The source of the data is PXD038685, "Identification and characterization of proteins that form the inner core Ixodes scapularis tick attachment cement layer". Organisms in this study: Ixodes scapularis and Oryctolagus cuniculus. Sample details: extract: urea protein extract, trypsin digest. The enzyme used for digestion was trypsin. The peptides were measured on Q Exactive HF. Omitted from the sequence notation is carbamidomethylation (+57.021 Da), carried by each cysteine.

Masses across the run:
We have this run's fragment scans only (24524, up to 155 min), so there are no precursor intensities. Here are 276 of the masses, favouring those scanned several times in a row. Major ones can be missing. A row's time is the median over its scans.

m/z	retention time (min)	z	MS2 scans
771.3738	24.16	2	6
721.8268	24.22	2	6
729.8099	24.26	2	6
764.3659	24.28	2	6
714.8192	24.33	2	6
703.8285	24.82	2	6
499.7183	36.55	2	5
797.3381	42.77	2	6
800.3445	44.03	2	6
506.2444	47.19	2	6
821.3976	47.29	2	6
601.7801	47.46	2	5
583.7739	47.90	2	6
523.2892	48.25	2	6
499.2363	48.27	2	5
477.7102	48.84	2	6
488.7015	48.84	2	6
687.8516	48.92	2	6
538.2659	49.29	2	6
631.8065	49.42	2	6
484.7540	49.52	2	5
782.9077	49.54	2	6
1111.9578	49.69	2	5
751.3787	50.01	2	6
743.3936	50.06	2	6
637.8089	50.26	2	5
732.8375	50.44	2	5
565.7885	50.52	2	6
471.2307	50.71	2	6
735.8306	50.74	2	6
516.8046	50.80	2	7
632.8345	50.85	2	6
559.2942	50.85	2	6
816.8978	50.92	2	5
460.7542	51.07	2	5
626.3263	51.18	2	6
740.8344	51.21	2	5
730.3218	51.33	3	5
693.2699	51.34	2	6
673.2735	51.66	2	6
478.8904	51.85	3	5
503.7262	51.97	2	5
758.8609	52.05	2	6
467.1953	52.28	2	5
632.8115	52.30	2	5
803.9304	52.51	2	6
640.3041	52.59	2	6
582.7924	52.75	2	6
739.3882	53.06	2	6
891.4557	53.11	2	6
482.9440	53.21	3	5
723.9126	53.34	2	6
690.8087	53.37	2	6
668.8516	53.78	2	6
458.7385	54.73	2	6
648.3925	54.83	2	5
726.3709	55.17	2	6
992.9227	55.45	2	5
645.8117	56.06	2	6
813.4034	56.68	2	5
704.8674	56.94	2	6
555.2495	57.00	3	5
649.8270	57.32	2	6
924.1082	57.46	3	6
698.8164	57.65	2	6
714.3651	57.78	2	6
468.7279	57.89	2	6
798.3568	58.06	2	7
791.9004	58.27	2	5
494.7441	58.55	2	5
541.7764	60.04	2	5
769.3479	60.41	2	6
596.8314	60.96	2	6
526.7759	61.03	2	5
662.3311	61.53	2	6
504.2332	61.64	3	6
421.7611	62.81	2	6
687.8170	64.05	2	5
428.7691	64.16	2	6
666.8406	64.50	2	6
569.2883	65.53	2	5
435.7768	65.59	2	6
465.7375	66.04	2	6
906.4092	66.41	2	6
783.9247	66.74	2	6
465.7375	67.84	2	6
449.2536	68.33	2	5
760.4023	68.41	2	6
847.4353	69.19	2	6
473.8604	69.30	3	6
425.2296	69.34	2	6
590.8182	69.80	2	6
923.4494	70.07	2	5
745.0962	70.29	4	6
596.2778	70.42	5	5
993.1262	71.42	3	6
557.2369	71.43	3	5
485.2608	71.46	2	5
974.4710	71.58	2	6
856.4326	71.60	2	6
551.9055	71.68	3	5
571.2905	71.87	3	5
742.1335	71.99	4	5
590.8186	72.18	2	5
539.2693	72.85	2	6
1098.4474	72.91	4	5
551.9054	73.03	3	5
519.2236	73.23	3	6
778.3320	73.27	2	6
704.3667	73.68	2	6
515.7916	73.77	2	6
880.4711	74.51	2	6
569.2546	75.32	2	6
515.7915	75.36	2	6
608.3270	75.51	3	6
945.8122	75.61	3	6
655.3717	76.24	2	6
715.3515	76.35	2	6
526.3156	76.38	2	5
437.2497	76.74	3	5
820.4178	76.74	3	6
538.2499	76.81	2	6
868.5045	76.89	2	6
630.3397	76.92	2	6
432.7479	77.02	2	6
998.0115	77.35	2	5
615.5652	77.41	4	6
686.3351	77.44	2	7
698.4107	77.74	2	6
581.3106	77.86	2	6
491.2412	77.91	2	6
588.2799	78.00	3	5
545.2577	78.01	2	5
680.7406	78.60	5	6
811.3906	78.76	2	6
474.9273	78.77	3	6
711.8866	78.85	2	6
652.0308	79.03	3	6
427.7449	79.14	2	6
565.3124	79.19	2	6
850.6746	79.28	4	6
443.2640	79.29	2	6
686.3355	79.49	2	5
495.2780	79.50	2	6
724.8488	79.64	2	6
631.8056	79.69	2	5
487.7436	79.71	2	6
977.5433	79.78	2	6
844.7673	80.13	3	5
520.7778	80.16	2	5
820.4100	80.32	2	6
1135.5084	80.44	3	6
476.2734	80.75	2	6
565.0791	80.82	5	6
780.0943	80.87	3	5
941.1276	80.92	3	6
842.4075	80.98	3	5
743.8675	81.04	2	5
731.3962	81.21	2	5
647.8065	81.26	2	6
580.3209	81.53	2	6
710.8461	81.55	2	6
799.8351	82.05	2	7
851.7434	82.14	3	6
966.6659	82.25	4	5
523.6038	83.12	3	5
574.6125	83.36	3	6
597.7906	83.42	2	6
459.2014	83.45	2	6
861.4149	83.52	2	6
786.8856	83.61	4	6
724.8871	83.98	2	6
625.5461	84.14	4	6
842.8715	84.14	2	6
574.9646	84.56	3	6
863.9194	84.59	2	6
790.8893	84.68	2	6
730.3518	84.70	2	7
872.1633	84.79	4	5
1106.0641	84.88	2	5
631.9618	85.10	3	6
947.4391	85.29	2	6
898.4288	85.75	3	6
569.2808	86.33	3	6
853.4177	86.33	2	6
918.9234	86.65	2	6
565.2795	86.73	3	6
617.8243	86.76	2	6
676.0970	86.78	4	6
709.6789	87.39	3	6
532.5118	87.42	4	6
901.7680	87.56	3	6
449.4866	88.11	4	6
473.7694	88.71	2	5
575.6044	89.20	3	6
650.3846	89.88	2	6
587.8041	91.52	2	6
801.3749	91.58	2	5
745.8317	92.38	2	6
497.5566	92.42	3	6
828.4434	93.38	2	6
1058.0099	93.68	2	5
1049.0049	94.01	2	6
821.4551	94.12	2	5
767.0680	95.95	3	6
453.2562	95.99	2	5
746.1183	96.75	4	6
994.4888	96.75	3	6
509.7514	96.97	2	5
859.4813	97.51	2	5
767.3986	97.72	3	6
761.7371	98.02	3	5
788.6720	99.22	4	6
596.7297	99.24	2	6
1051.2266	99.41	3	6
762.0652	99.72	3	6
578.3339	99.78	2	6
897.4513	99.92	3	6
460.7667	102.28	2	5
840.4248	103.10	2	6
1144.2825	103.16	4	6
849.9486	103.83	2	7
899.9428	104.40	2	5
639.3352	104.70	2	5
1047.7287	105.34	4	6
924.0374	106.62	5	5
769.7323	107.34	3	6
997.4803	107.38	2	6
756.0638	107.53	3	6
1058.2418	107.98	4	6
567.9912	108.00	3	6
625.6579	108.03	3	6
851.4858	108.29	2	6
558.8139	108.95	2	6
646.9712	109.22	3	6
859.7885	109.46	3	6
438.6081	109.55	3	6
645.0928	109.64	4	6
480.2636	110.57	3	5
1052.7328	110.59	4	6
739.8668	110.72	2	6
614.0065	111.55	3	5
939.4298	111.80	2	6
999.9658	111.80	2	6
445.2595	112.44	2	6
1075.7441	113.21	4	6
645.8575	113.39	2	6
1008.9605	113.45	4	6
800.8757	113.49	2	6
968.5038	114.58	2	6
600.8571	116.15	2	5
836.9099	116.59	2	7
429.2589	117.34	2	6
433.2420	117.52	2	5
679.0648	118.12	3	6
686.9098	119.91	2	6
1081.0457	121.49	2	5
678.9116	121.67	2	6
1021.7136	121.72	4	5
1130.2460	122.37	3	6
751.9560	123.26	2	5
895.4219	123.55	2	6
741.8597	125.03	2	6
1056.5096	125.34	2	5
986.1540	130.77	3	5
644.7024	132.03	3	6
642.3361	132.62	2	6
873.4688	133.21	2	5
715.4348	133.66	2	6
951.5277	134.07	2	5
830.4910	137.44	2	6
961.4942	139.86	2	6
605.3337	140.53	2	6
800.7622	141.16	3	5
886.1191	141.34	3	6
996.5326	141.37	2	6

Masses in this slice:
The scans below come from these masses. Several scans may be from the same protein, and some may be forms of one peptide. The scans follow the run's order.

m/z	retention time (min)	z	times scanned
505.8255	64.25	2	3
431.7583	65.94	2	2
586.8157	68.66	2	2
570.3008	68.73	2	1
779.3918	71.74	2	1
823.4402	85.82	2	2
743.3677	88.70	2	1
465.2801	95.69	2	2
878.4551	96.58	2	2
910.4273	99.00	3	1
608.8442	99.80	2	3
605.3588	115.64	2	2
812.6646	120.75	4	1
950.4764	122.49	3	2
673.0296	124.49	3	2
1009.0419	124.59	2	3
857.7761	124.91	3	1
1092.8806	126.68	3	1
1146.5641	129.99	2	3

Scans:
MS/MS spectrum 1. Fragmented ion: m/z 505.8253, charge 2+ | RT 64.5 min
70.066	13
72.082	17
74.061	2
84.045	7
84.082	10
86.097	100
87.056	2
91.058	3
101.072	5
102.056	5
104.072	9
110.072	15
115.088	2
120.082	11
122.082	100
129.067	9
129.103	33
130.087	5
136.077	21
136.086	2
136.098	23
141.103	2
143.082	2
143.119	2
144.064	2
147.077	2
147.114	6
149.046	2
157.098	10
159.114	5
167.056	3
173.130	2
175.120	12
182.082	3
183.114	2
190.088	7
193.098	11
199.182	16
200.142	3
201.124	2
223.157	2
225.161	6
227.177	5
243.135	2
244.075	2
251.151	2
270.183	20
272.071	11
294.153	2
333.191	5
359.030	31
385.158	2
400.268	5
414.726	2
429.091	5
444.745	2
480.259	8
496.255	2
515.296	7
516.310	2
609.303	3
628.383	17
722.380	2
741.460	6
ID: GVIILDRPK
P(correct): 99%
From: 3-hydroxyisobutyryl-CoA hydrolase, mitochondrial (IscW_ISCW010016, B7Q288)
Matched peaks: 70.066 [Imm-P], 72.082 [Imm-V], 84.082 [Imm-K-NH3], 86.097 [Imm-L/I], 129.103 [a2+], 130.087 [y1-NH3+], 147.114 [y1+], 157.098 [b2+], 270.183 [b3+], 400.268 [y3+], 515.296 [y4+], 628.383 [y5+], 741.460 [y6+]

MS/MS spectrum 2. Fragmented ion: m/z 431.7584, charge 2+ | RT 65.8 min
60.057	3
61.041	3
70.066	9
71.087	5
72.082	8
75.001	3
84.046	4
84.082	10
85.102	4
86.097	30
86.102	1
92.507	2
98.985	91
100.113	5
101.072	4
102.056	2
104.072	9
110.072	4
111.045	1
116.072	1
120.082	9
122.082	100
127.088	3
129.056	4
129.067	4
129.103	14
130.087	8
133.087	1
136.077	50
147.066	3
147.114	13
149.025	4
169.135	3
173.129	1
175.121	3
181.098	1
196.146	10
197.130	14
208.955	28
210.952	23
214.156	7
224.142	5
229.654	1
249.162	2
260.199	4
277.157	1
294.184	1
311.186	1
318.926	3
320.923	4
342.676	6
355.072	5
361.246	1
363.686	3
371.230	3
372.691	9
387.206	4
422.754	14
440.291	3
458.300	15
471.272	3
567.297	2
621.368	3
ID: QIYPTLK
P(correct): 85%
From: 3-hydroxyisobutyryl-CoA hydrolase, mitochondrial (IscW_ISCW010016, B7Q288)
Matched peaks: 70.066 [Imm-P], 84.046 [Imm-Q-NH3], 84.082 [Imm-K-NH3], 86.097 [Imm-L/I], 101.072 [a1+], 129.103 [y1-H2O+], 130.087 [y1-NH3+], 136.077 [Imm-Y], 147.114 [y1+], 214.156 [a2+], 224.142 [b2-H2O+], 229.654 [y4++], 260.199 [y2+], 311.186 [y5++], 361.246 [y3+], 387.206 [b3-H2O+], 422.754 [prec-H2O++], 440.291 [y4-H2O+], 458.300 [y4+], 621.368 [y5+]

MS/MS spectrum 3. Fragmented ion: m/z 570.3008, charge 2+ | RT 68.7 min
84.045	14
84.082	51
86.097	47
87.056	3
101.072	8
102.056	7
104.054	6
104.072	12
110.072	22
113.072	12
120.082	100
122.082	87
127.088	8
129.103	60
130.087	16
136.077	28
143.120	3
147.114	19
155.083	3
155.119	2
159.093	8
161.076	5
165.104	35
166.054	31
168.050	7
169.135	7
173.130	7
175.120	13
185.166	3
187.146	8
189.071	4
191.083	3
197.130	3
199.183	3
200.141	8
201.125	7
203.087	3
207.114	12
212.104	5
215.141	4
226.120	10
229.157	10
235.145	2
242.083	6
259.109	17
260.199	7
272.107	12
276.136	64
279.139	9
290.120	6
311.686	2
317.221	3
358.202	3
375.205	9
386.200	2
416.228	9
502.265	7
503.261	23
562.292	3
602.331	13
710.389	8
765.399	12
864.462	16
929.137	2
ID: FQVYVSGPSR
P(correct): 99%
From: Homogentisate 1,2-dioxygenase (A0A4D5RGH0)
Matched peaks: 84.045 [Imm-Q-NH3], 101.072 [Imm-Q], 120.082 [Imm-F], 136.077 [Imm-Y], 175.120 [y1+], 259.109 [b2-NH3+], 276.136 [b2+], 375.205 [b3+], 416.228 [y4+], 503.261 [y5+], 602.331 [y6+], 765.399 [y7+], 864.462 [y8+]

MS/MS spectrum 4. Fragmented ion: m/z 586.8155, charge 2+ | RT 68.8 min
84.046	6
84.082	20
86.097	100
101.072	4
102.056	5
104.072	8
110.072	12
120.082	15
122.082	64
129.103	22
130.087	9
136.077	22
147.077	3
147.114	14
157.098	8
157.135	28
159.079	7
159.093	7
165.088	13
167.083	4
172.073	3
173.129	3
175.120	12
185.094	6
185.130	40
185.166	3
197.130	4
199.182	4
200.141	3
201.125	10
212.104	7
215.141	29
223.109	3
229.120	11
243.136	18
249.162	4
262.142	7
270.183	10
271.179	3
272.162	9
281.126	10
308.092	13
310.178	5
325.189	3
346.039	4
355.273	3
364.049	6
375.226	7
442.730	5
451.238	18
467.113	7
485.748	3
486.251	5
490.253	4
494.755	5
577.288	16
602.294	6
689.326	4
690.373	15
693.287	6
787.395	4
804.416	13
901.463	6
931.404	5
ID: LASPNISDIDK
P(correct): 99%
From: 3-hydroxyisobutyryl-CoA hydrolase, mitochondrial (IscW_ISCW010016, B7Q288)
Matched peaks: 84.082 [Imm-K-NH3], 86.097 [Imm-L/I], 129.103 [y1-H2O+], 130.087 [y1-NH3+], 147.114 [y1+], 157.098 [internal-SP-CO], 157.135 [a2+], 159.079 [internal-AS], 167.083 [internal-SP-H2O], 173.129 [internal-IS-CO], 185.094 [internal-SP], 185.130 [b2+], 201.125 [internal-IS], 212.104 [internal-PN], 229.120 [internal-DI], 262.142 [y2+], 272.162 [b3+], 325.189 [internal-PNI], 375.226 [y3+], 451.238 [y8++], 485.748 [y9-H2O++], 490.253 [y4+], 494.755 [y9++], 577.288 [y5+], 690.373 [y6+], 787.395 [y7-NH3+], 804.416 [y7+], 901.463 [y8+]

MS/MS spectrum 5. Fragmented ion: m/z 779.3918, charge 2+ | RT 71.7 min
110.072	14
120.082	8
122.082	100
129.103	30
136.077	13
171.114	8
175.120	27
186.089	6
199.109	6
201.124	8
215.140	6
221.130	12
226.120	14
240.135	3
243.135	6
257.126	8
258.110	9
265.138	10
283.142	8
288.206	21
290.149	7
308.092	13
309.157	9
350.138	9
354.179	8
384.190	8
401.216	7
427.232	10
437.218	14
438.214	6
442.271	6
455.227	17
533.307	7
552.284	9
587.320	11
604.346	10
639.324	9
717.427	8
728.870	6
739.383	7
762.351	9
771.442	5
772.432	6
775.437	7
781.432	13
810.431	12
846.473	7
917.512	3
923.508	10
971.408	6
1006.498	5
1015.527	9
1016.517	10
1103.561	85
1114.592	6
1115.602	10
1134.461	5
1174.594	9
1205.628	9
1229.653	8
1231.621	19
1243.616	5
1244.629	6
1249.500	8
ID: TPQGAPCELASSALR
P(correct): 99%
From: Beta-hexosaminidase (A0A4D5RK41)
Matched peaks: 171.114 [a2+], 175.120 [y1+], 199.109 [b2+], 226.120 [internal-GAP], 257.126 [internal-QGA], 283.142 [internal-PQG], 288.206 [y2+], 309.157 [b3-H2O+], 354.179 [internal-PQGA], 384.190 [b4+], 427.232 [a5+], 437.218 [b5-H2O+], 455.227 [b5+], 533.307 [y5+], 552.284 [b6+], 587.320 [y6-NH3+], 604.346 [y6+], 717.427 [y7+], 728.870 [y14++], 846.473 [y8+], 1006.498 [y9+], 1103.561 [y10+], 1174.594 [y11+], 1231.621 [y12+]

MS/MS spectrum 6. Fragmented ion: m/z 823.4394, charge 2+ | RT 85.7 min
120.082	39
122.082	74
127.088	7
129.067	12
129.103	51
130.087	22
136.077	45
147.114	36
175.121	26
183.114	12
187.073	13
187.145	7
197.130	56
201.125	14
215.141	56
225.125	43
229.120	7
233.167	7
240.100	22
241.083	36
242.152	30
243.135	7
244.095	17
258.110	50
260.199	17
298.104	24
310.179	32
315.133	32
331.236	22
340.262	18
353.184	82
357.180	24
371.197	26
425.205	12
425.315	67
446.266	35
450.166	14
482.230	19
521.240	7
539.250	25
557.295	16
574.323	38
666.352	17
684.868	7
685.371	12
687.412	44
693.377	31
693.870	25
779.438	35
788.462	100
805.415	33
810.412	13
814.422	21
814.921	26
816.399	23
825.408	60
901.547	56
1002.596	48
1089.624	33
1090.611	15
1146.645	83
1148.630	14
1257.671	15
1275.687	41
ID: ELQEGSTLTLQDALK
P(correct): 99%
From: 3-hydroxyisobutyryl-CoA hydrolase, mitochondrial (IscW_ISCW010016, B7Q288)
Matched peaks: 129.103 [y1-H2O+], 130.087 [y1-NH3+], 147.114 [y1+], 187.073 [internal-EG], 215.141 [a2+], 225.125 [b2-H2O+], 240.100 [internal-QE-H2O], 242.152 [internal-LQ], 243.135 [b2+], 244.095 [internal-QD], 258.110 [internal-QE], 260.199 [y2+], 315.133 [internal-QEG], 331.236 [y3+], 353.184 [b3-H2O+], 357.180 [internal-LQD], 371.197 [b3+], 446.266 [y4+], 482.230 [b4-H2O+], 539.250 [b5-H2O+], 557.295 [y5-NH3+], 574.323 [y5+], 687.412 [y6+], 693.377 [y13-H2O++], 693.870 [y13-NH3++], 788.462 [y7+], 814.921 [prec-NH3++], 901.547 [y8+], 1002.596 [y9+], 1089.624 [y10+], 1146.645 [y11+], 1257.671 [y12-H2O+], 1275.687 [y12+]

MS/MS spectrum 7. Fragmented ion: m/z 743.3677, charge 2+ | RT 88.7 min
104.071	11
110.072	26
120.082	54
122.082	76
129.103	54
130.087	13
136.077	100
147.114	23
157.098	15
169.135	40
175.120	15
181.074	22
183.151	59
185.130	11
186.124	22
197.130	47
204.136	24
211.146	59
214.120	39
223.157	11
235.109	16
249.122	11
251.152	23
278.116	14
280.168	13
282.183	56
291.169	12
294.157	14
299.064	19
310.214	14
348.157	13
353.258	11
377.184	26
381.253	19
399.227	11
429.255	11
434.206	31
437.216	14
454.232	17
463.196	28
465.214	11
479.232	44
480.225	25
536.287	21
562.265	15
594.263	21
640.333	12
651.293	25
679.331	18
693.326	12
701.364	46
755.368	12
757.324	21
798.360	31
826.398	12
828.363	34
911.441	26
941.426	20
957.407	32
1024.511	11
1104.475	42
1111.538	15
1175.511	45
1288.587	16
ID: YNPSLLFGGCTTR
P(correct): 99%
From: Beta-hexosaminidase (A0A4D5RK41)
Matched peaks: 120.082 [Imm-F], 136.077 [Imm-Y], 175.120 [y1+], 278.116 [b2+], 594.263 [y5+], 651.293 [y6+], 798.360 [y7+], 911.441 [y8+], 1024.511 [y9+], 1111.538 [y10+]

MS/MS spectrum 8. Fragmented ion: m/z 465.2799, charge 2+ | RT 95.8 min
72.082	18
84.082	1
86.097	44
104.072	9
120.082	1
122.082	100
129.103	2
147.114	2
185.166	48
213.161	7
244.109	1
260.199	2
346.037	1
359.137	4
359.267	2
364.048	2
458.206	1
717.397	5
ID: LVGWDVLK
P(correct): 75%
From: 3-hydroxyisobutyryl-CoA hydrolase, mitochondrial (IscW_ISCW010016, B7Q288), if the peptide is right
Matched peaks: 72.082 [Imm-V], 84.082 [Imm-K-NH3], 86.097 [Imm-L/I], 129.103 [y1-H2O+], 147.114 [y1+], 185.166 [a2+], 213.161 [b2+], 244.109 [internal-GW], 260.199 [y2+], 359.137 [internal-GWD], 359.267 [y3+], 458.206 [internal-VGWD], 717.397 [y6+]

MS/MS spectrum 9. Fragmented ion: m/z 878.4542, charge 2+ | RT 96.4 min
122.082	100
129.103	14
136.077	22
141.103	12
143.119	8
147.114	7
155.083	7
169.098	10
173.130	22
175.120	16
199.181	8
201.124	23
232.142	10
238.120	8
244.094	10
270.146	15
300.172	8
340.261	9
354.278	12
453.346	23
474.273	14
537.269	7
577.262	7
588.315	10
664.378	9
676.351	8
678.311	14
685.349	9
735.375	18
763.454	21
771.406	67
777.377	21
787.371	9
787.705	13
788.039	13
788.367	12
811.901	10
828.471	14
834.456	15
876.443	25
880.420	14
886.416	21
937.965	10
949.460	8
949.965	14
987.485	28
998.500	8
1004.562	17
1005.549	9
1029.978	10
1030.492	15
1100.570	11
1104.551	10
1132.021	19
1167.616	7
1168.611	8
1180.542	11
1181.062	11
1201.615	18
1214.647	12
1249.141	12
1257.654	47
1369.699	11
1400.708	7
ID: LWSPATLTDPEAAVER
P(correct): 99%
From: Beta-hexosaminidase (A0A4D5RK41)
Matched peaks: 175.120 [y1+], 270.146 [internal-PAT], 300.172 [b2+], 474.273 [y4+], 676.351 [y13-H2O++], 685.349 [y13++], 771.406 [y7+], 886.416 [y8+], 987.485 [y9+], 1100.570 [y10+], 1201.615 [y11+], 1369.699 [y13+]

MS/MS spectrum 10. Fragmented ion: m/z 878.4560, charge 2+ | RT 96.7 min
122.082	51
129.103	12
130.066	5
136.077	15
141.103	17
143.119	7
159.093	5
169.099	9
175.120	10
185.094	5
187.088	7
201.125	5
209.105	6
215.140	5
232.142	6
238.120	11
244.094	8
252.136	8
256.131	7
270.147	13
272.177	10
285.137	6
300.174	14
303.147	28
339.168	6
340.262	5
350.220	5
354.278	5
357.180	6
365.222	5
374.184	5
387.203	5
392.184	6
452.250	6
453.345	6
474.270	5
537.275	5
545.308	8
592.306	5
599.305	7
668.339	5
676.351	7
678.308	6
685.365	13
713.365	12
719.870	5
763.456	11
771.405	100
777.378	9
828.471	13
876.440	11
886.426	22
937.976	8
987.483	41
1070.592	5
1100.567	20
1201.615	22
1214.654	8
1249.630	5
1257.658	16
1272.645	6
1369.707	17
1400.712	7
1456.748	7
Same precursor as scan 9 and at about the same time. Shared peaks include scan 9's y1+, y4+, y7+, y8+, y9+, y10+, y11+ and y13+.
ID: LWSPATLTDPEAAVER
P(correct): 99%
From: Beta-hexosaminidase (A0A4D5RK41)
Matched peaks: 141.103 [internal-PA-CO], 159.093 [Imm-W], 169.099 [internal-PA], 175.120 [y1+], 185.094 [internal-SP], 215.140 [internal-TL], 238.120 [internal-SPA-H2O], 252.136 [internal-PAT-H2O], 256.131 [internal-SPA], 270.147 [internal-PAT], 272.177 [a2+], 300.174 [b2+], 357.180 [internal-SPAT], 387.203 [b3+], 474.270 [y4+], 545.308 [y5+], 592.306 [y11-H2O++], 599.305 [internal-PATLTD], 676.351 [y13-H2O++], 719.870 [y14-H2O++], 771.405 [y7+], 886.426 [y8+], 987.483 [y9+], 1100.567 [y10+], 1201.615 [y11+], 1272.645 [y12+], 1369.707 [y13+], 1456.748 [y14+]

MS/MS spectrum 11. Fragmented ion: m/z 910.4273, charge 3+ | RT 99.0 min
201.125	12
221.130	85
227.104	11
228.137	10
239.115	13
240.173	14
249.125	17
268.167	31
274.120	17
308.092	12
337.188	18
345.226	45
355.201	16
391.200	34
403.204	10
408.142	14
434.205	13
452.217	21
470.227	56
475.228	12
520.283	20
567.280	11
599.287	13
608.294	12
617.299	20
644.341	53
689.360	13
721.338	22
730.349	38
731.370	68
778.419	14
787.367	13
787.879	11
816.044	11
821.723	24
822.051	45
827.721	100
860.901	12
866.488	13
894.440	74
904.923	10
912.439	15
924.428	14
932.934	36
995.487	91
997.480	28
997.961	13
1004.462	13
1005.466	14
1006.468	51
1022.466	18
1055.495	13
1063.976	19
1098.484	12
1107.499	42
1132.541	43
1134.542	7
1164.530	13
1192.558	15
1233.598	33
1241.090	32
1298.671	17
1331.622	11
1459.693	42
ID: TFPGLSDFGSFNPETHTYSPSDVAR
P(correct): 99%
From: Beta-hexosaminidase (A0A4D5RK41)
Matched peaks: 201.125 [internal-LS], 221.130 [a2+], 227.104 [internal-PE], 239.115 [internal-TH], 249.125 [b2+], 268.167 [internal-PGL], 345.226 [y3+], 355.201 [internal-PGLS], 403.204 [b4+], 470.227 [internal-PGLSD], 608.294 [y11-H2O++], 617.299 [y11++], 644.341 [y6+], 721.338 [y13-H2O++], 730.349 [y13++], 731.370 [y7+], 787.367 [y14++], 827.721 [y23+++], 860.901 [y15++], 894.440 [y8+], 924.428 [y17-NH3++], 932.934 [y17++], 995.487 [y9+], 997.480 [y18-H2O++], 997.961 [y18-NH3++], 1006.468 [y18++], 1063.976 [y19++], 1098.484 [y20-H2O++], 1107.499 [y20++], 1132.541 [y10+], 1192.558 [y22++], 1233.598 [y11+], 1241.090 [y23++], 1459.693 [y13+]

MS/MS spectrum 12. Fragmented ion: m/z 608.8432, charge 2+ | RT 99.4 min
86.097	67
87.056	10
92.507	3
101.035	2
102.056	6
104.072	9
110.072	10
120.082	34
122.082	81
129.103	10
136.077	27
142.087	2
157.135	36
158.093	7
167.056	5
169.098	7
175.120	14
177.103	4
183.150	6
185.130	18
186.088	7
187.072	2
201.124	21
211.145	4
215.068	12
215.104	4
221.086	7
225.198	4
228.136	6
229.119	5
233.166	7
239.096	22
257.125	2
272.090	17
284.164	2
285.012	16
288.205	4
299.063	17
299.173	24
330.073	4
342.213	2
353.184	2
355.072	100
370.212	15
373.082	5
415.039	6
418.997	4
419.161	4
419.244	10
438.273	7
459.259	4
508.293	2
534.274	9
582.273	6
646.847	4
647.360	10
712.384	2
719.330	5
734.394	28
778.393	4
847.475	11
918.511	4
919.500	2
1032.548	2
ID: ALNALSLDMIR
P(correct): 99%
From: 3-hydroxyisobutyryl-CoA hydrolase, mitochondrial (IscW_ISCW010016, B7Q288)
Matched peaks: 86.097 [Imm-L/I], 87.056 [Imm-N], 157.135 [a2+], 158.093 [y1-NH3+], 175.120 [y1+], 185.130 [b2+], 288.205 [y2+], 299.173 [b3+], 353.184 [b4-NH3+], 370.212 [b4+], 419.244 [y3+], 534.274 [y4+], 647.360 [y5+], 734.394 [y6+], 847.475 [y7+], 918.511 [y8+], 1032.548 [y9+]

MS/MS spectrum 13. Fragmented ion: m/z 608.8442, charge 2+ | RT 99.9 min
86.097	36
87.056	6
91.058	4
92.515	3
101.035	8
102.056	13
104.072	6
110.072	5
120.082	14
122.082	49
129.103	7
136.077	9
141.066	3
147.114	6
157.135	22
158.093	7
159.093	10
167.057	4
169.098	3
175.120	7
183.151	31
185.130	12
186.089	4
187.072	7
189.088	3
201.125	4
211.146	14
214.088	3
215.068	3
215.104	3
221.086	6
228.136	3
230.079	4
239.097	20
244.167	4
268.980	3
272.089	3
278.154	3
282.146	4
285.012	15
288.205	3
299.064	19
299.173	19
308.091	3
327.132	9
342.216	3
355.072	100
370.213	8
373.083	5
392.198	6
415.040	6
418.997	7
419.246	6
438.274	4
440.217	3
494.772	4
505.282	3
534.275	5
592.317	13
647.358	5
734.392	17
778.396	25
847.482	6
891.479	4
The same precursor as scan 12 and at about the same time. The peaks in common include that scan's b4+, y1+, y2+, y3+, y4+, y5+, y6+ and y7+.
ID: ALNALSLDMIR
P(correct): 99%
From: 3-hydroxyisobutyryl-CoA hydrolase, mitochondrial (IscW_ISCW010016, B7Q288)
Matched peaks: 86.097 [Imm-L/I], 87.056 [Imm-N], 157.135 [a2+], 158.093 [y1-NH3+], 175.120 [y1+], 185.130 [b2+], 282.146 [b3-NH3+], 288.205 [y2+], 299.173 [b3+], 342.216 [a4+], 370.213 [b4+], 419.246 [y3+], 534.275 [y4+], 647.358 [y5+], 734.392 [y6+], 847.482 [y7+]

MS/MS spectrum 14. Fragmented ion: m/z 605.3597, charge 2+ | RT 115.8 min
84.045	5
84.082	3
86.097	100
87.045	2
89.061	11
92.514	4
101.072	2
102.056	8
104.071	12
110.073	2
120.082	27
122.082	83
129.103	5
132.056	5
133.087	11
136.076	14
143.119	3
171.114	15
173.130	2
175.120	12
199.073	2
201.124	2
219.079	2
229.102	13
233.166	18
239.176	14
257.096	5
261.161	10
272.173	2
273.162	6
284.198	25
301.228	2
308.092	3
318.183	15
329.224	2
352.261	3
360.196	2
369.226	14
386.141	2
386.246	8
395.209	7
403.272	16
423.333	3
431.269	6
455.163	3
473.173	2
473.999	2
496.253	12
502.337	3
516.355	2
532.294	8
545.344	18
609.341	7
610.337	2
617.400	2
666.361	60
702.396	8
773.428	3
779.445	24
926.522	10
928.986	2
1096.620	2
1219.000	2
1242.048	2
ID: LGLFLGLTGYR
P(correct): 99%
From: 3-hydroxyisobutyryl-CoA hydrolase, mitochondrial (IscW_ISCW010016, B7Q288)
Matched peaks: 86.097 [Imm-L/I], 120.082 [Imm-F], 136.076 [Imm-Y], 143.119 [a2+], 171.114 [b2+], 175.120 [y1+], 233.166 [internal-LF-CO], 261.161 [internal-LF], 284.198 [b3+], 318.183 [internal-GLF], 395.209 [y3+], 403.272 [a4+], 431.269 [b4+], 496.253 [y4+], 609.341 [y5+], 666.361 [y6+], 779.445 [y7+], 926.522 [y8+], 1096.620 [y10+]

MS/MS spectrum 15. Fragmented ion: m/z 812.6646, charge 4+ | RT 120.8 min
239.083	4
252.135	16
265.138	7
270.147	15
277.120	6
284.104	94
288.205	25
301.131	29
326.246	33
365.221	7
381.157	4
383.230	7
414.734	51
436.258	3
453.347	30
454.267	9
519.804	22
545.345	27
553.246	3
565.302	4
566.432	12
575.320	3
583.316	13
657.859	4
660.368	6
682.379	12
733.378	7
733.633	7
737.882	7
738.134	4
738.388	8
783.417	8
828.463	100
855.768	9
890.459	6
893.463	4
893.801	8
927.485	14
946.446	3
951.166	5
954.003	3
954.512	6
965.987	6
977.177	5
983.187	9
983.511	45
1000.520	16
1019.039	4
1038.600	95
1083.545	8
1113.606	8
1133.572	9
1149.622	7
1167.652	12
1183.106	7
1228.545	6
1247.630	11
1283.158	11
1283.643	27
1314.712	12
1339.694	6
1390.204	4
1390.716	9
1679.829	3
ID: WNPATLAEVTEEKVDSYFEPLPADKELR
P(correct): 99%
From: 3-hydroxyisobutyryl-CoA hydrolase, mitochondrial (IscW_ISCW010016, B7Q288)
Matched peaks: 252.135 [internal-PAT-H2O], 270.147 [internal-PAT], 277.120 [internal-FE], 284.104 [b2-NH3+], 288.205 [y2+], 301.131 [b2+], 381.157 [b3-NH3+], 383.230 [internal-PATL], 414.734 [y7++], 454.267 [internal-PATLA], 519.804 [y9++], 545.345 [y4+], 553.246 [b5-NH3+], 575.320 [y10-H2O++], 583.316 [internal-PATLAE], 657.859 [y11++], 660.368 [y5+], 828.463 [y7+], 855.768 [y22+++], 893.463 [y23+++], 893.801 [y23+++ 13C], 954.003 [y16++], 954.512 [y16++ 13C], 1038.600 [y9+], 1083.545 [b10+], 1133.572 [y19++], 1149.622 [y10-H2O+], 1167.652 [y10+], 1183.106 [y20++], 1247.630 [y21++], 1283.158 [y22++], 1314.712 [y11+], 1339.694 [y23++], 1390.204 [y24++], 1390.716 [y24++ 13C], 1679.829 [y14+]

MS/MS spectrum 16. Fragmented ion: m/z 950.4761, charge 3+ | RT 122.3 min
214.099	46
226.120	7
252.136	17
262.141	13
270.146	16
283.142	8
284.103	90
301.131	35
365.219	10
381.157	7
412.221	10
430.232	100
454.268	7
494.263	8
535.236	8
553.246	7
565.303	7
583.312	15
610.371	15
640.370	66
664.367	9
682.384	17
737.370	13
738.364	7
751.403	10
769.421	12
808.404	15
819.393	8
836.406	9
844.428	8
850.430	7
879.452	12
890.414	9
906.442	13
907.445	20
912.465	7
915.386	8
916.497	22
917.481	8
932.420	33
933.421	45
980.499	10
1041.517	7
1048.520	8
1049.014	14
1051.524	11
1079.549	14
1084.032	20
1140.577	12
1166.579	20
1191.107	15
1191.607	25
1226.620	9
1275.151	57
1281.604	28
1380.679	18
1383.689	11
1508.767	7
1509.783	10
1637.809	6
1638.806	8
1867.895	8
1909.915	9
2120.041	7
Against scan 15, the neutral mass is about 398.22 Da lighter. Recurring here: scan 15's b2+. Shifted by that mass: scan 15's y5+ to 262.141 (y2+ here), y7+ to 430.232 (y4+ here), y9+ to 640.370 (y6+ here), y10+ to 769.421 (y7+ here), y11+ to 916.497 (y8+ here).
ID: WNPATLAEVTEEKVDSYFEPLPADK
P(correct): 99%
From: 3-hydroxyisobutyryl-CoA hydrolase, mitochondrial (IscW_ISCW010016, B7Q288)
Matched peaks: 252.136 [internal-PAT-H2O], 262.141 [y2+], 270.146 [internal-PAT], 283.142 [internal-NPA], 284.103 [b2-NH3+], 301.131 [b2+], 381.157 [b3-NH3+], 412.221 [y4-H2O+], 430.232 [y4+], 454.268 [internal-PATLA], 494.263 [internal-PLPAD], 553.246 [b5-NH3+], 583.312 [internal-PATLAE], 640.370 [y6+], 737.370 [b7-NH3+], 751.403 [y7-H2O+], 769.421 [y7+], 850.430 [y23+++], 916.497 [y8+], 1048.520 [y18++], 1049.014 [y18++ 13C], 1079.549 [y9+], 1084.032 [y19++], 1140.577 [y20++], 1166.579 [y10+], 1191.107 [y21++], 1191.607 [y21++ 13C], 1226.620 [y22++], 1275.151 [y23++], 1281.604 [y11+], 1380.679 [y12+], 1508.767 [y13+], 1637.809 [y14+], 1638.806 [y14+ 13C], 1867.895 [y16+]

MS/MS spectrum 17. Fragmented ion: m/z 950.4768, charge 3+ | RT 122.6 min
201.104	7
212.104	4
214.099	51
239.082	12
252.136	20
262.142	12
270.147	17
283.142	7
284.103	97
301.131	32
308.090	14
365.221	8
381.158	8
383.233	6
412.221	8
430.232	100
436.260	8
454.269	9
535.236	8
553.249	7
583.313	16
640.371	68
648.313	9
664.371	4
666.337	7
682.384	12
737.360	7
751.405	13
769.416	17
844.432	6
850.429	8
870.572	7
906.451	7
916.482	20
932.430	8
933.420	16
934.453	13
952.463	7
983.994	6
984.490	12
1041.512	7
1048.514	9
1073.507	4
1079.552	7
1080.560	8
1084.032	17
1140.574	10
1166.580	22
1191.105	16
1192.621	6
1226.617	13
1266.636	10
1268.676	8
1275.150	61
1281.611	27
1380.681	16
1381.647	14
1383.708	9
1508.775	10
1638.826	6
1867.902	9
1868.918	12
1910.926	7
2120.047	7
Same precursor as scan 16 and at about the same time. Shared peaks include scan 16's y16+, y18++, y19++, y20++, y21++, y22++, y23++ and y23+++.
ID: WNPATLAEVTEEKVDSYFEPLPADK
P(correct): 99%
From: 3-hydroxyisobutyryl-CoA hydrolase, mitochondrial (IscW_ISCW010016, B7Q288)
Matched peaks: 212.104 [internal-NP], 252.136 [internal-PAT-H2O], 262.142 [y2+], 270.147 [internal-PAT], 283.142 [internal-NPA], 284.103 [b2-NH3+], 301.131 [b2+], 381.158 [b3-NH3+], 383.233 [internal-PATL], 412.221 [y4-H2O+], 430.232 [y4+], 454.269 [internal-PATLA], 553.249 [b5-NH3+], 583.313 [internal-PATLAE], 640.371 [y6+], 666.337 [b6-NH3+], 737.360 [b7-NH3+], 751.405 [y7-H2O+], 769.416 [y7+], 850.429 [y23+++], 916.482 [y8+], 934.453 [y16++], 983.994 [y17++], 984.490 [y17++ 13C], 1048.514 [y18++], 1079.552 [y9+], 1080.560 [y9+ 13C], 1084.032 [y19++], 1140.574 [y20++], 1166.580 [y10+], 1191.105 [y21++], 1226.617 [y22++], 1266.636 [y23-NH3++], 1275.150 [y23++], 1281.611 [y11+], 1380.681 [y12+], 1508.775 [y13+], 1867.902 [y16+], 1868.918 [y16+ 13C]

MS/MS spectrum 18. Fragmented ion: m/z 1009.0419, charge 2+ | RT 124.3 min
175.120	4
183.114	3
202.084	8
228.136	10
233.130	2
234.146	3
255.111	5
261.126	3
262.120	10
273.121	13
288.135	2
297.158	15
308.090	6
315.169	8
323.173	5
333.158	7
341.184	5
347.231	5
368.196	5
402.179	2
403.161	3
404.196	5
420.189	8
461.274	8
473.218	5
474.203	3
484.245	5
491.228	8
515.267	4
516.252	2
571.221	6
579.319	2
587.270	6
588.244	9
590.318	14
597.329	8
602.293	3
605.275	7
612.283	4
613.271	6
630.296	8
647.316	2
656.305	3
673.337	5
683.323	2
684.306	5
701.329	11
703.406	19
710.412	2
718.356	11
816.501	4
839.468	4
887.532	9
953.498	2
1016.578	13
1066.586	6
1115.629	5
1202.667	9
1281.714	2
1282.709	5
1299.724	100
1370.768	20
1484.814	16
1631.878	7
ID: INSAFNAPSVEAIIENLSK
P(correct): 99%
From: 3-hydroxyisobutyryl-CoA hydrolase, mitochondrial (IscW_ISCW010016, B7Q288)
Matched peaks: 202.084 [internal-NS], 228.136 [b2+], 234.146 [y2+], 255.111 [internal-NSA-H2O], 262.120 [internal-FN], 273.121 [internal-NSA], 297.158 [b3-H2O+], 315.169 [b3+], 333.158 [internal-AFN], 347.231 [y3+], 368.196 [b4-H2O+], 404.196 [internal-AFNA], 420.189 [internal-NSAF], 461.274 [y4+], 484.245 [internal-PSVEA], 515.267 [b5-H2O+], 516.252 [b5-NH3+], 590.318 [y5+], 597.329 [internal-PSVEAI], 630.296 [b6-NH3+], 647.316 [b6+], 701.329 [b7-NH3+], 703.406 [y6+], 718.356 [b7+], 816.501 [y7+], 887.532 [y8+], 1016.578 [y9+], 1115.629 [y10+], 1202.667 [y11+], 1281.714 [y12-H2O+], 1282.709 [y12-NH3+], 1299.724 [y12+], 1370.768 [y13+], 1484.814 [y14+], 1631.878 [y15+]

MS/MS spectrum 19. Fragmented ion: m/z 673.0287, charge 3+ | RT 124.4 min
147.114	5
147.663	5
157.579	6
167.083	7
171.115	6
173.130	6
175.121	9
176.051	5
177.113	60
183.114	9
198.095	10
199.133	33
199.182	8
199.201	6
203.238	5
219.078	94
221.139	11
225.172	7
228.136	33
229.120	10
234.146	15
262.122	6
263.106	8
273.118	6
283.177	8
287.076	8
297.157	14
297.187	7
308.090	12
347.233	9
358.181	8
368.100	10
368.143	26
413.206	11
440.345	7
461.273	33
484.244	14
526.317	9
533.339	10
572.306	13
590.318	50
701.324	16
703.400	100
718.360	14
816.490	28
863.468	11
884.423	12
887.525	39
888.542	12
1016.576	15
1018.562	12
The same neutral mass as scan 18, in a different charge state and at about the same time. Recurring here: that scan's y2+, y3+, y4+, y5+, y6+, y7+, y8+ and y9+.
ID: INSAFNAPSVEAIIENLSK
P(correct): 99%
From: 3-hydroxyisobutyryl-CoA hydrolase, mitochondrial (IscW_ISCW010016, B7Q288)
Matched peaks: 147.114 [y1+], 228.136 [b2+], 229.120 [internal-VE], 234.146 [y2+], 262.122 [internal-FN], 297.157 [b3-H2O+], 347.233 [y3+], 413.206 [internal-PSVE], 461.273 [y4+], 484.244 [internal-PSVEA], 572.306 [y5-H2O+], 590.318 [y5+], 701.324 [b7-NH3+], 703.400 [y6+], 718.360 [b7+], 816.490 [y7+], 884.423 [b9-H2O+], 887.525 [y8+], 1016.576 [y9+]

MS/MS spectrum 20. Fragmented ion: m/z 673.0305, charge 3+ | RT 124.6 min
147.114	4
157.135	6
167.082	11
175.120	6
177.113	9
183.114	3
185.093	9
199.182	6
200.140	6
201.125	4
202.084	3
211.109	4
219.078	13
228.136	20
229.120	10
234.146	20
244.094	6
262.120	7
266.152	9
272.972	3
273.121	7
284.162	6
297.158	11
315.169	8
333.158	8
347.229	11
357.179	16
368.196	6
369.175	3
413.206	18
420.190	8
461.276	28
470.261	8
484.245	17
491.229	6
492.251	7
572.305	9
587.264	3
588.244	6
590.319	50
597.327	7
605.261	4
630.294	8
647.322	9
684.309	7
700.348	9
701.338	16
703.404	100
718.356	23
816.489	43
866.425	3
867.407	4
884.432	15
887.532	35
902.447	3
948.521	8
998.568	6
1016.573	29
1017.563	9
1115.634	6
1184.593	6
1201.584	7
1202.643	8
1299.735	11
The same neutral mass as scan 18, at another charge and at about the same time. The peaks in common include scan 18's y4+, y5+, y6+, y7+, y8+, y9+, y10+ and y12+.
ID: INSAFNAPSVEAIIENLSK
P(correct): 99%
From: 3-hydroxyisobutyryl-CoA hydrolase, mitochondrial (IscW_ISCW010016, B7Q288)
Matched peaks: 147.114 [y1+], 167.082 [internal-PS-H2O], 183.114 [internal-LS-H2O], 185.093 [internal-PS], 200.140 [a2+], 201.125 [internal-LS], 202.084 [internal-NS], 211.109 [b2-NH3+], 228.136 [b2+], 229.120 [internal-VE], 234.146 [y2+], 244.094 [internal-EN], 262.120 [internal-FN], 266.152 [internal-PSV-H2O], 273.121 [internal-NSA], 284.162 [internal-PSV], 297.158 [b3-H2O+], 315.169 [b3+], 333.158 [internal-AFN], 347.229 [y3+], 357.179 [internal-IEN], 368.196 [b4-H2O+], 369.175 [b4-NH3+], 413.206 [internal-PSVE], 420.190 [internal-NSAF], 461.276 [y4+], 470.261 [internal-IIEN], 484.245 [internal-PSVEA], 572.305 [y5-H2O+], 590.319 [y5+], 597.327 [internal-PSVEAI], 630.294 [b6-NH3+], 647.322 [b6+], 700.348 [b7-H2O+], 701.338 [b7-NH3+], 703.404 [y6+], 718.356 [b7+], 816.489 [y7+], 884.432 [b9-H2O+], 887.532 [y8+], 902.447 [b9+], 998.568 [y9-H2O+], 1016.573 [y9+], 1115.634 [y10+], 1201.584 [b12+], 1299.735 [y12+]

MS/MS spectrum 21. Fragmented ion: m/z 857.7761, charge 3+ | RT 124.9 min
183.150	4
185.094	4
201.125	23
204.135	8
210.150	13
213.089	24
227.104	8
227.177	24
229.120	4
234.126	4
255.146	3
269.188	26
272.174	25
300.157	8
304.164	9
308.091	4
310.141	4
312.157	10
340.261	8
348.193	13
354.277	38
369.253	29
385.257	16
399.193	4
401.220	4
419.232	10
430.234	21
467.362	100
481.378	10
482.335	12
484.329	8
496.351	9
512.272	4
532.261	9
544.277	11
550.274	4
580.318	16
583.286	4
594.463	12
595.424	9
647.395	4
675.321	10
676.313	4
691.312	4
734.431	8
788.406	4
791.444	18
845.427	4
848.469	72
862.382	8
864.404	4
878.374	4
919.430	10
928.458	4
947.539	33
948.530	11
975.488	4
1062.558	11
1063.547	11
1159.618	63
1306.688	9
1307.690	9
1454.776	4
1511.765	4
ID: TVFAMPETAIGFFPDVGGSYVLPR
P(correct): 99%
From: 3-hydroxyisobutyryl-CoA hydrolase, mitochondrial (IscW_ISCW010016, B7Q288)
Matched peaks: 185.094 [internal-PD-CO], 201.125 [b2+], 213.089 [internal-PD], 227.104 [internal-PE], 255.146 [y2-NH3+], 272.174 [y2+], 312.157 [internal-PDV], 348.193 [b3+], 385.257 [y3+], 399.193 [internal-PETA], 401.220 [b4-H2O+], 419.232 [b4+], 484.329 [y4+], 512.272 [internal-PETAI], 532.261 [b5-H2O+], 550.274 [b5+], 580.318 [y11++], 647.395 [y5+], 734.431 [y6+], 791.444 [y7+], 848.469 [y8+], 947.539 [y9+], 1062.558 [y10+], 1159.618 [y11+], 1306.688 [y12+], 1307.690 [y12+ 13C]
Probably mixed in: HM(ox)YFPWLADIEDMDIMNPEGK, 3+, precursor 856.72. Ions: 204.135 [y2+], 430.234 [y4+], 544.277 [y5+], 675.321 [y6+], 788.406 [y7+], 878.374 [b6+]

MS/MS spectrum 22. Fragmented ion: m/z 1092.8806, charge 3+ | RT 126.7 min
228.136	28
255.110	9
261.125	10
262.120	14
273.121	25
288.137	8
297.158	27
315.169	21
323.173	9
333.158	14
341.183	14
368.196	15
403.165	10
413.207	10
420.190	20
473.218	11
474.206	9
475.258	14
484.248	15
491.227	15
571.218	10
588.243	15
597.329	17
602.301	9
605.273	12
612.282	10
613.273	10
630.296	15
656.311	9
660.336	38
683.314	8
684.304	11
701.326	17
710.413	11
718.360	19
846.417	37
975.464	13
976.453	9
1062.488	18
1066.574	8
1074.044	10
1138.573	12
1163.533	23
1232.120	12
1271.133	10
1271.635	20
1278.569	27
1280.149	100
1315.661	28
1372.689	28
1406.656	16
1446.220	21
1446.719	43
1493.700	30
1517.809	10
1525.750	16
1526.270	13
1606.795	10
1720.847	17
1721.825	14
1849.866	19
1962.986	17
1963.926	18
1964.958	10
Relative to scan 20, this peptide measures about 1259.55 Da heavier. Shared peaks include that scan's b2+, b3+ and b7+. Shifted by that mass: scan 20's y1+ to 1406.656 (y12+ here), y2+ to 1493.700 (y13+ here), y3+ to 1606.795 (y14+ here), y4+ to 1720.847 (y15+ here), y5+ to 1849.866 (y16+ here).
ID: INSAFNAPSVEAIIENLSKDTSEWGQEQAK
P(correct): 99%
From: 3-hydroxyisobutyryl-CoA hydrolase, mitochondrial (IscW_ISCW010016, B7Q288)
Matched peaks: 228.136 [b2+], 255.110 [internal-NSA-H2O], 262.120 [internal-FN], 273.121 [internal-NSA], 297.158 [b3-H2O+], 315.169 [b3+], 333.158 [internal-AFN], 368.196 [b4-H2O+], 403.165 [internal-SEW], 413.207 [internal-PSVE], 420.190 [internal-NSAF], 475.258 [y4+], 484.248 [internal-PSVEA], 597.329 [internal-PSVEAI], 630.296 [b6-NH3+], 660.336 [y6+], 701.326 [b7-NH3+], 718.360 [b7+], 846.417 [y7+], 975.464 [y8+], 1062.488 [y9+], 1074.044 [y19++], 1138.573 [y20++], 1163.533 [y10+], 1271.133 [y23-H2O++], 1271.635 [y23-NH3++], 1278.569 [y11+], 1280.149 [y23++], 1315.661 [y24++], 1372.689 [y25++], 1406.656 [y12+], 1446.220 [y26++], 1446.719 [y26++ 13C], 1493.700 [y13+], 1606.795 [y14+], 1720.847 [y15+], 1849.866 [y16+], 1962.986 [y17+]

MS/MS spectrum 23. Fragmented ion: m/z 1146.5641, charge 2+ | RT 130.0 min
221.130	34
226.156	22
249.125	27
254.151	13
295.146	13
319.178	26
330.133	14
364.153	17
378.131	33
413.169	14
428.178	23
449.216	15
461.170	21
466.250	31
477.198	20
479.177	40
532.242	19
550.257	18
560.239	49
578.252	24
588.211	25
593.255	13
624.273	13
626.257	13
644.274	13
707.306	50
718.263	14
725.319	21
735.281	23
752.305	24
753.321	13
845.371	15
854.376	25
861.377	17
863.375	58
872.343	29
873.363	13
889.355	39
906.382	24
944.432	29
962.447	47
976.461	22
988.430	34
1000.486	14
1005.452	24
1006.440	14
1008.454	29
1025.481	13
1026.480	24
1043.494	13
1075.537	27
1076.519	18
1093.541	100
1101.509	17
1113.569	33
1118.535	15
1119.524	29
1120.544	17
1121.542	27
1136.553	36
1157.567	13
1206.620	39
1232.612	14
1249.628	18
ID: none found

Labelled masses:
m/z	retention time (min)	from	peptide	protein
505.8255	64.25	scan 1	GVIILDRPK	3-hydroxyisobutyryl-CoA hydrolase, mitochondrial (B7Q288)
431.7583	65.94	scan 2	QIYPTLK	3-hydroxyisobutyryl-CoA hydrolase, mitochondrial (B7Q288)
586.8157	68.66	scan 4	LASPNISDIDK	3-hydroxyisobutyryl-CoA hydrolase, mitochondrial (B7Q288)
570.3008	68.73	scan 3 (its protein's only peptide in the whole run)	FQVYVSGPSR	Homogentisate 1,2-dioxygenase (A0A4D5RGH0) (rests on one peptide)
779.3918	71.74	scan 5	TPQGAPCELASSALR	Beta-hexosaminidase (A0A4D5RK41)
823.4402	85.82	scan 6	ELQEGSTLTLQDALK	3-hydroxyisobutyryl-CoA hydrolase, mitochondrial (B7Q288)
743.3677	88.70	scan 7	YNPSLLFGGCTTR	Beta-hexosaminidase (A0A4D5RK41)
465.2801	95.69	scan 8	LVGWDVLK (uncertain)	3-hydroxyisobutyryl-CoA hydrolase, mitochondrial (B7Q288), if the peptide is right
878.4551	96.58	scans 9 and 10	LWSPATLTDPEAAVER	Beta-hexosaminidase (A0A4D5RK41)
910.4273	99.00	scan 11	TFPGLSDFGSFNPETHTYSPSDVAR	Beta-hexosaminidase (A0A4D5RK41)
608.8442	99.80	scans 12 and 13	ALNALSLDMIR	3-hydroxyisobutyryl-CoA hydrolase, mitochondrial (B7Q288)
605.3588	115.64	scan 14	LGLFLGLTGYR	3-hydroxyisobutyryl-CoA hydrolase, mitochondrial (B7Q288)
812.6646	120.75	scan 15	WNPATLAEVTEEKVDSYFEPLPADKELR	3-hydroxyisobutyryl-CoA hydrolase, mitochondrial (B7Q288)
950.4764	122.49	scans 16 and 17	WNPATLAEVTEEKVDSYFEPLPADK	3-hydroxyisobutyryl-CoA hydrolase, mitochondrial (B7Q288)
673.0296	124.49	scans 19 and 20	INSAFNAPSVEAIIENLSK	3-hydroxyisobutyryl-CoA hydrolase, mitochondrial (B7Q288)
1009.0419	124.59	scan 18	INSAFNAPSVEAIIENLSK	3-hydroxyisobutyryl-CoA hydrolase, mitochondrial (B7Q288)
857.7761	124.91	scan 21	TVFAMPETAIGFFPDVGGSYVLPR	3-hydroxyisobutyryl-CoA hydrolase, mitochondrial (B7Q288)
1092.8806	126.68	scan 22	INSAFNAPSVEAIIENLSKDTSEWGQEQAK	3-hydroxyisobutyryl-CoA hydrolase, mitochondrial (B7Q288)
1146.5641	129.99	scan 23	no label	-

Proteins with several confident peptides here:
- Scans 1, 2, 4, 6, 12, 13, 14, 15, 16, 17, 18, 19, 20, 21 and 22: 11 peptides of 3-hydroxyisobutyryl-CoA hydrolase, mitochondrial (IscW_ISCW010016, B7Q288). These scans cover residues 45-71, 162-185, 190-200, 231-241, 267-296, 312-326 and 358-385 of its 386 residues. Scan 8 may belong here too.
- Scans 5, 7, 9, 10 and 11: 4 peptides of Beta-hexosaminidase (A0A4D5RK41). These scans cover residues 66-80, 82-94, 244-268 and 507-522 of its 552 residues.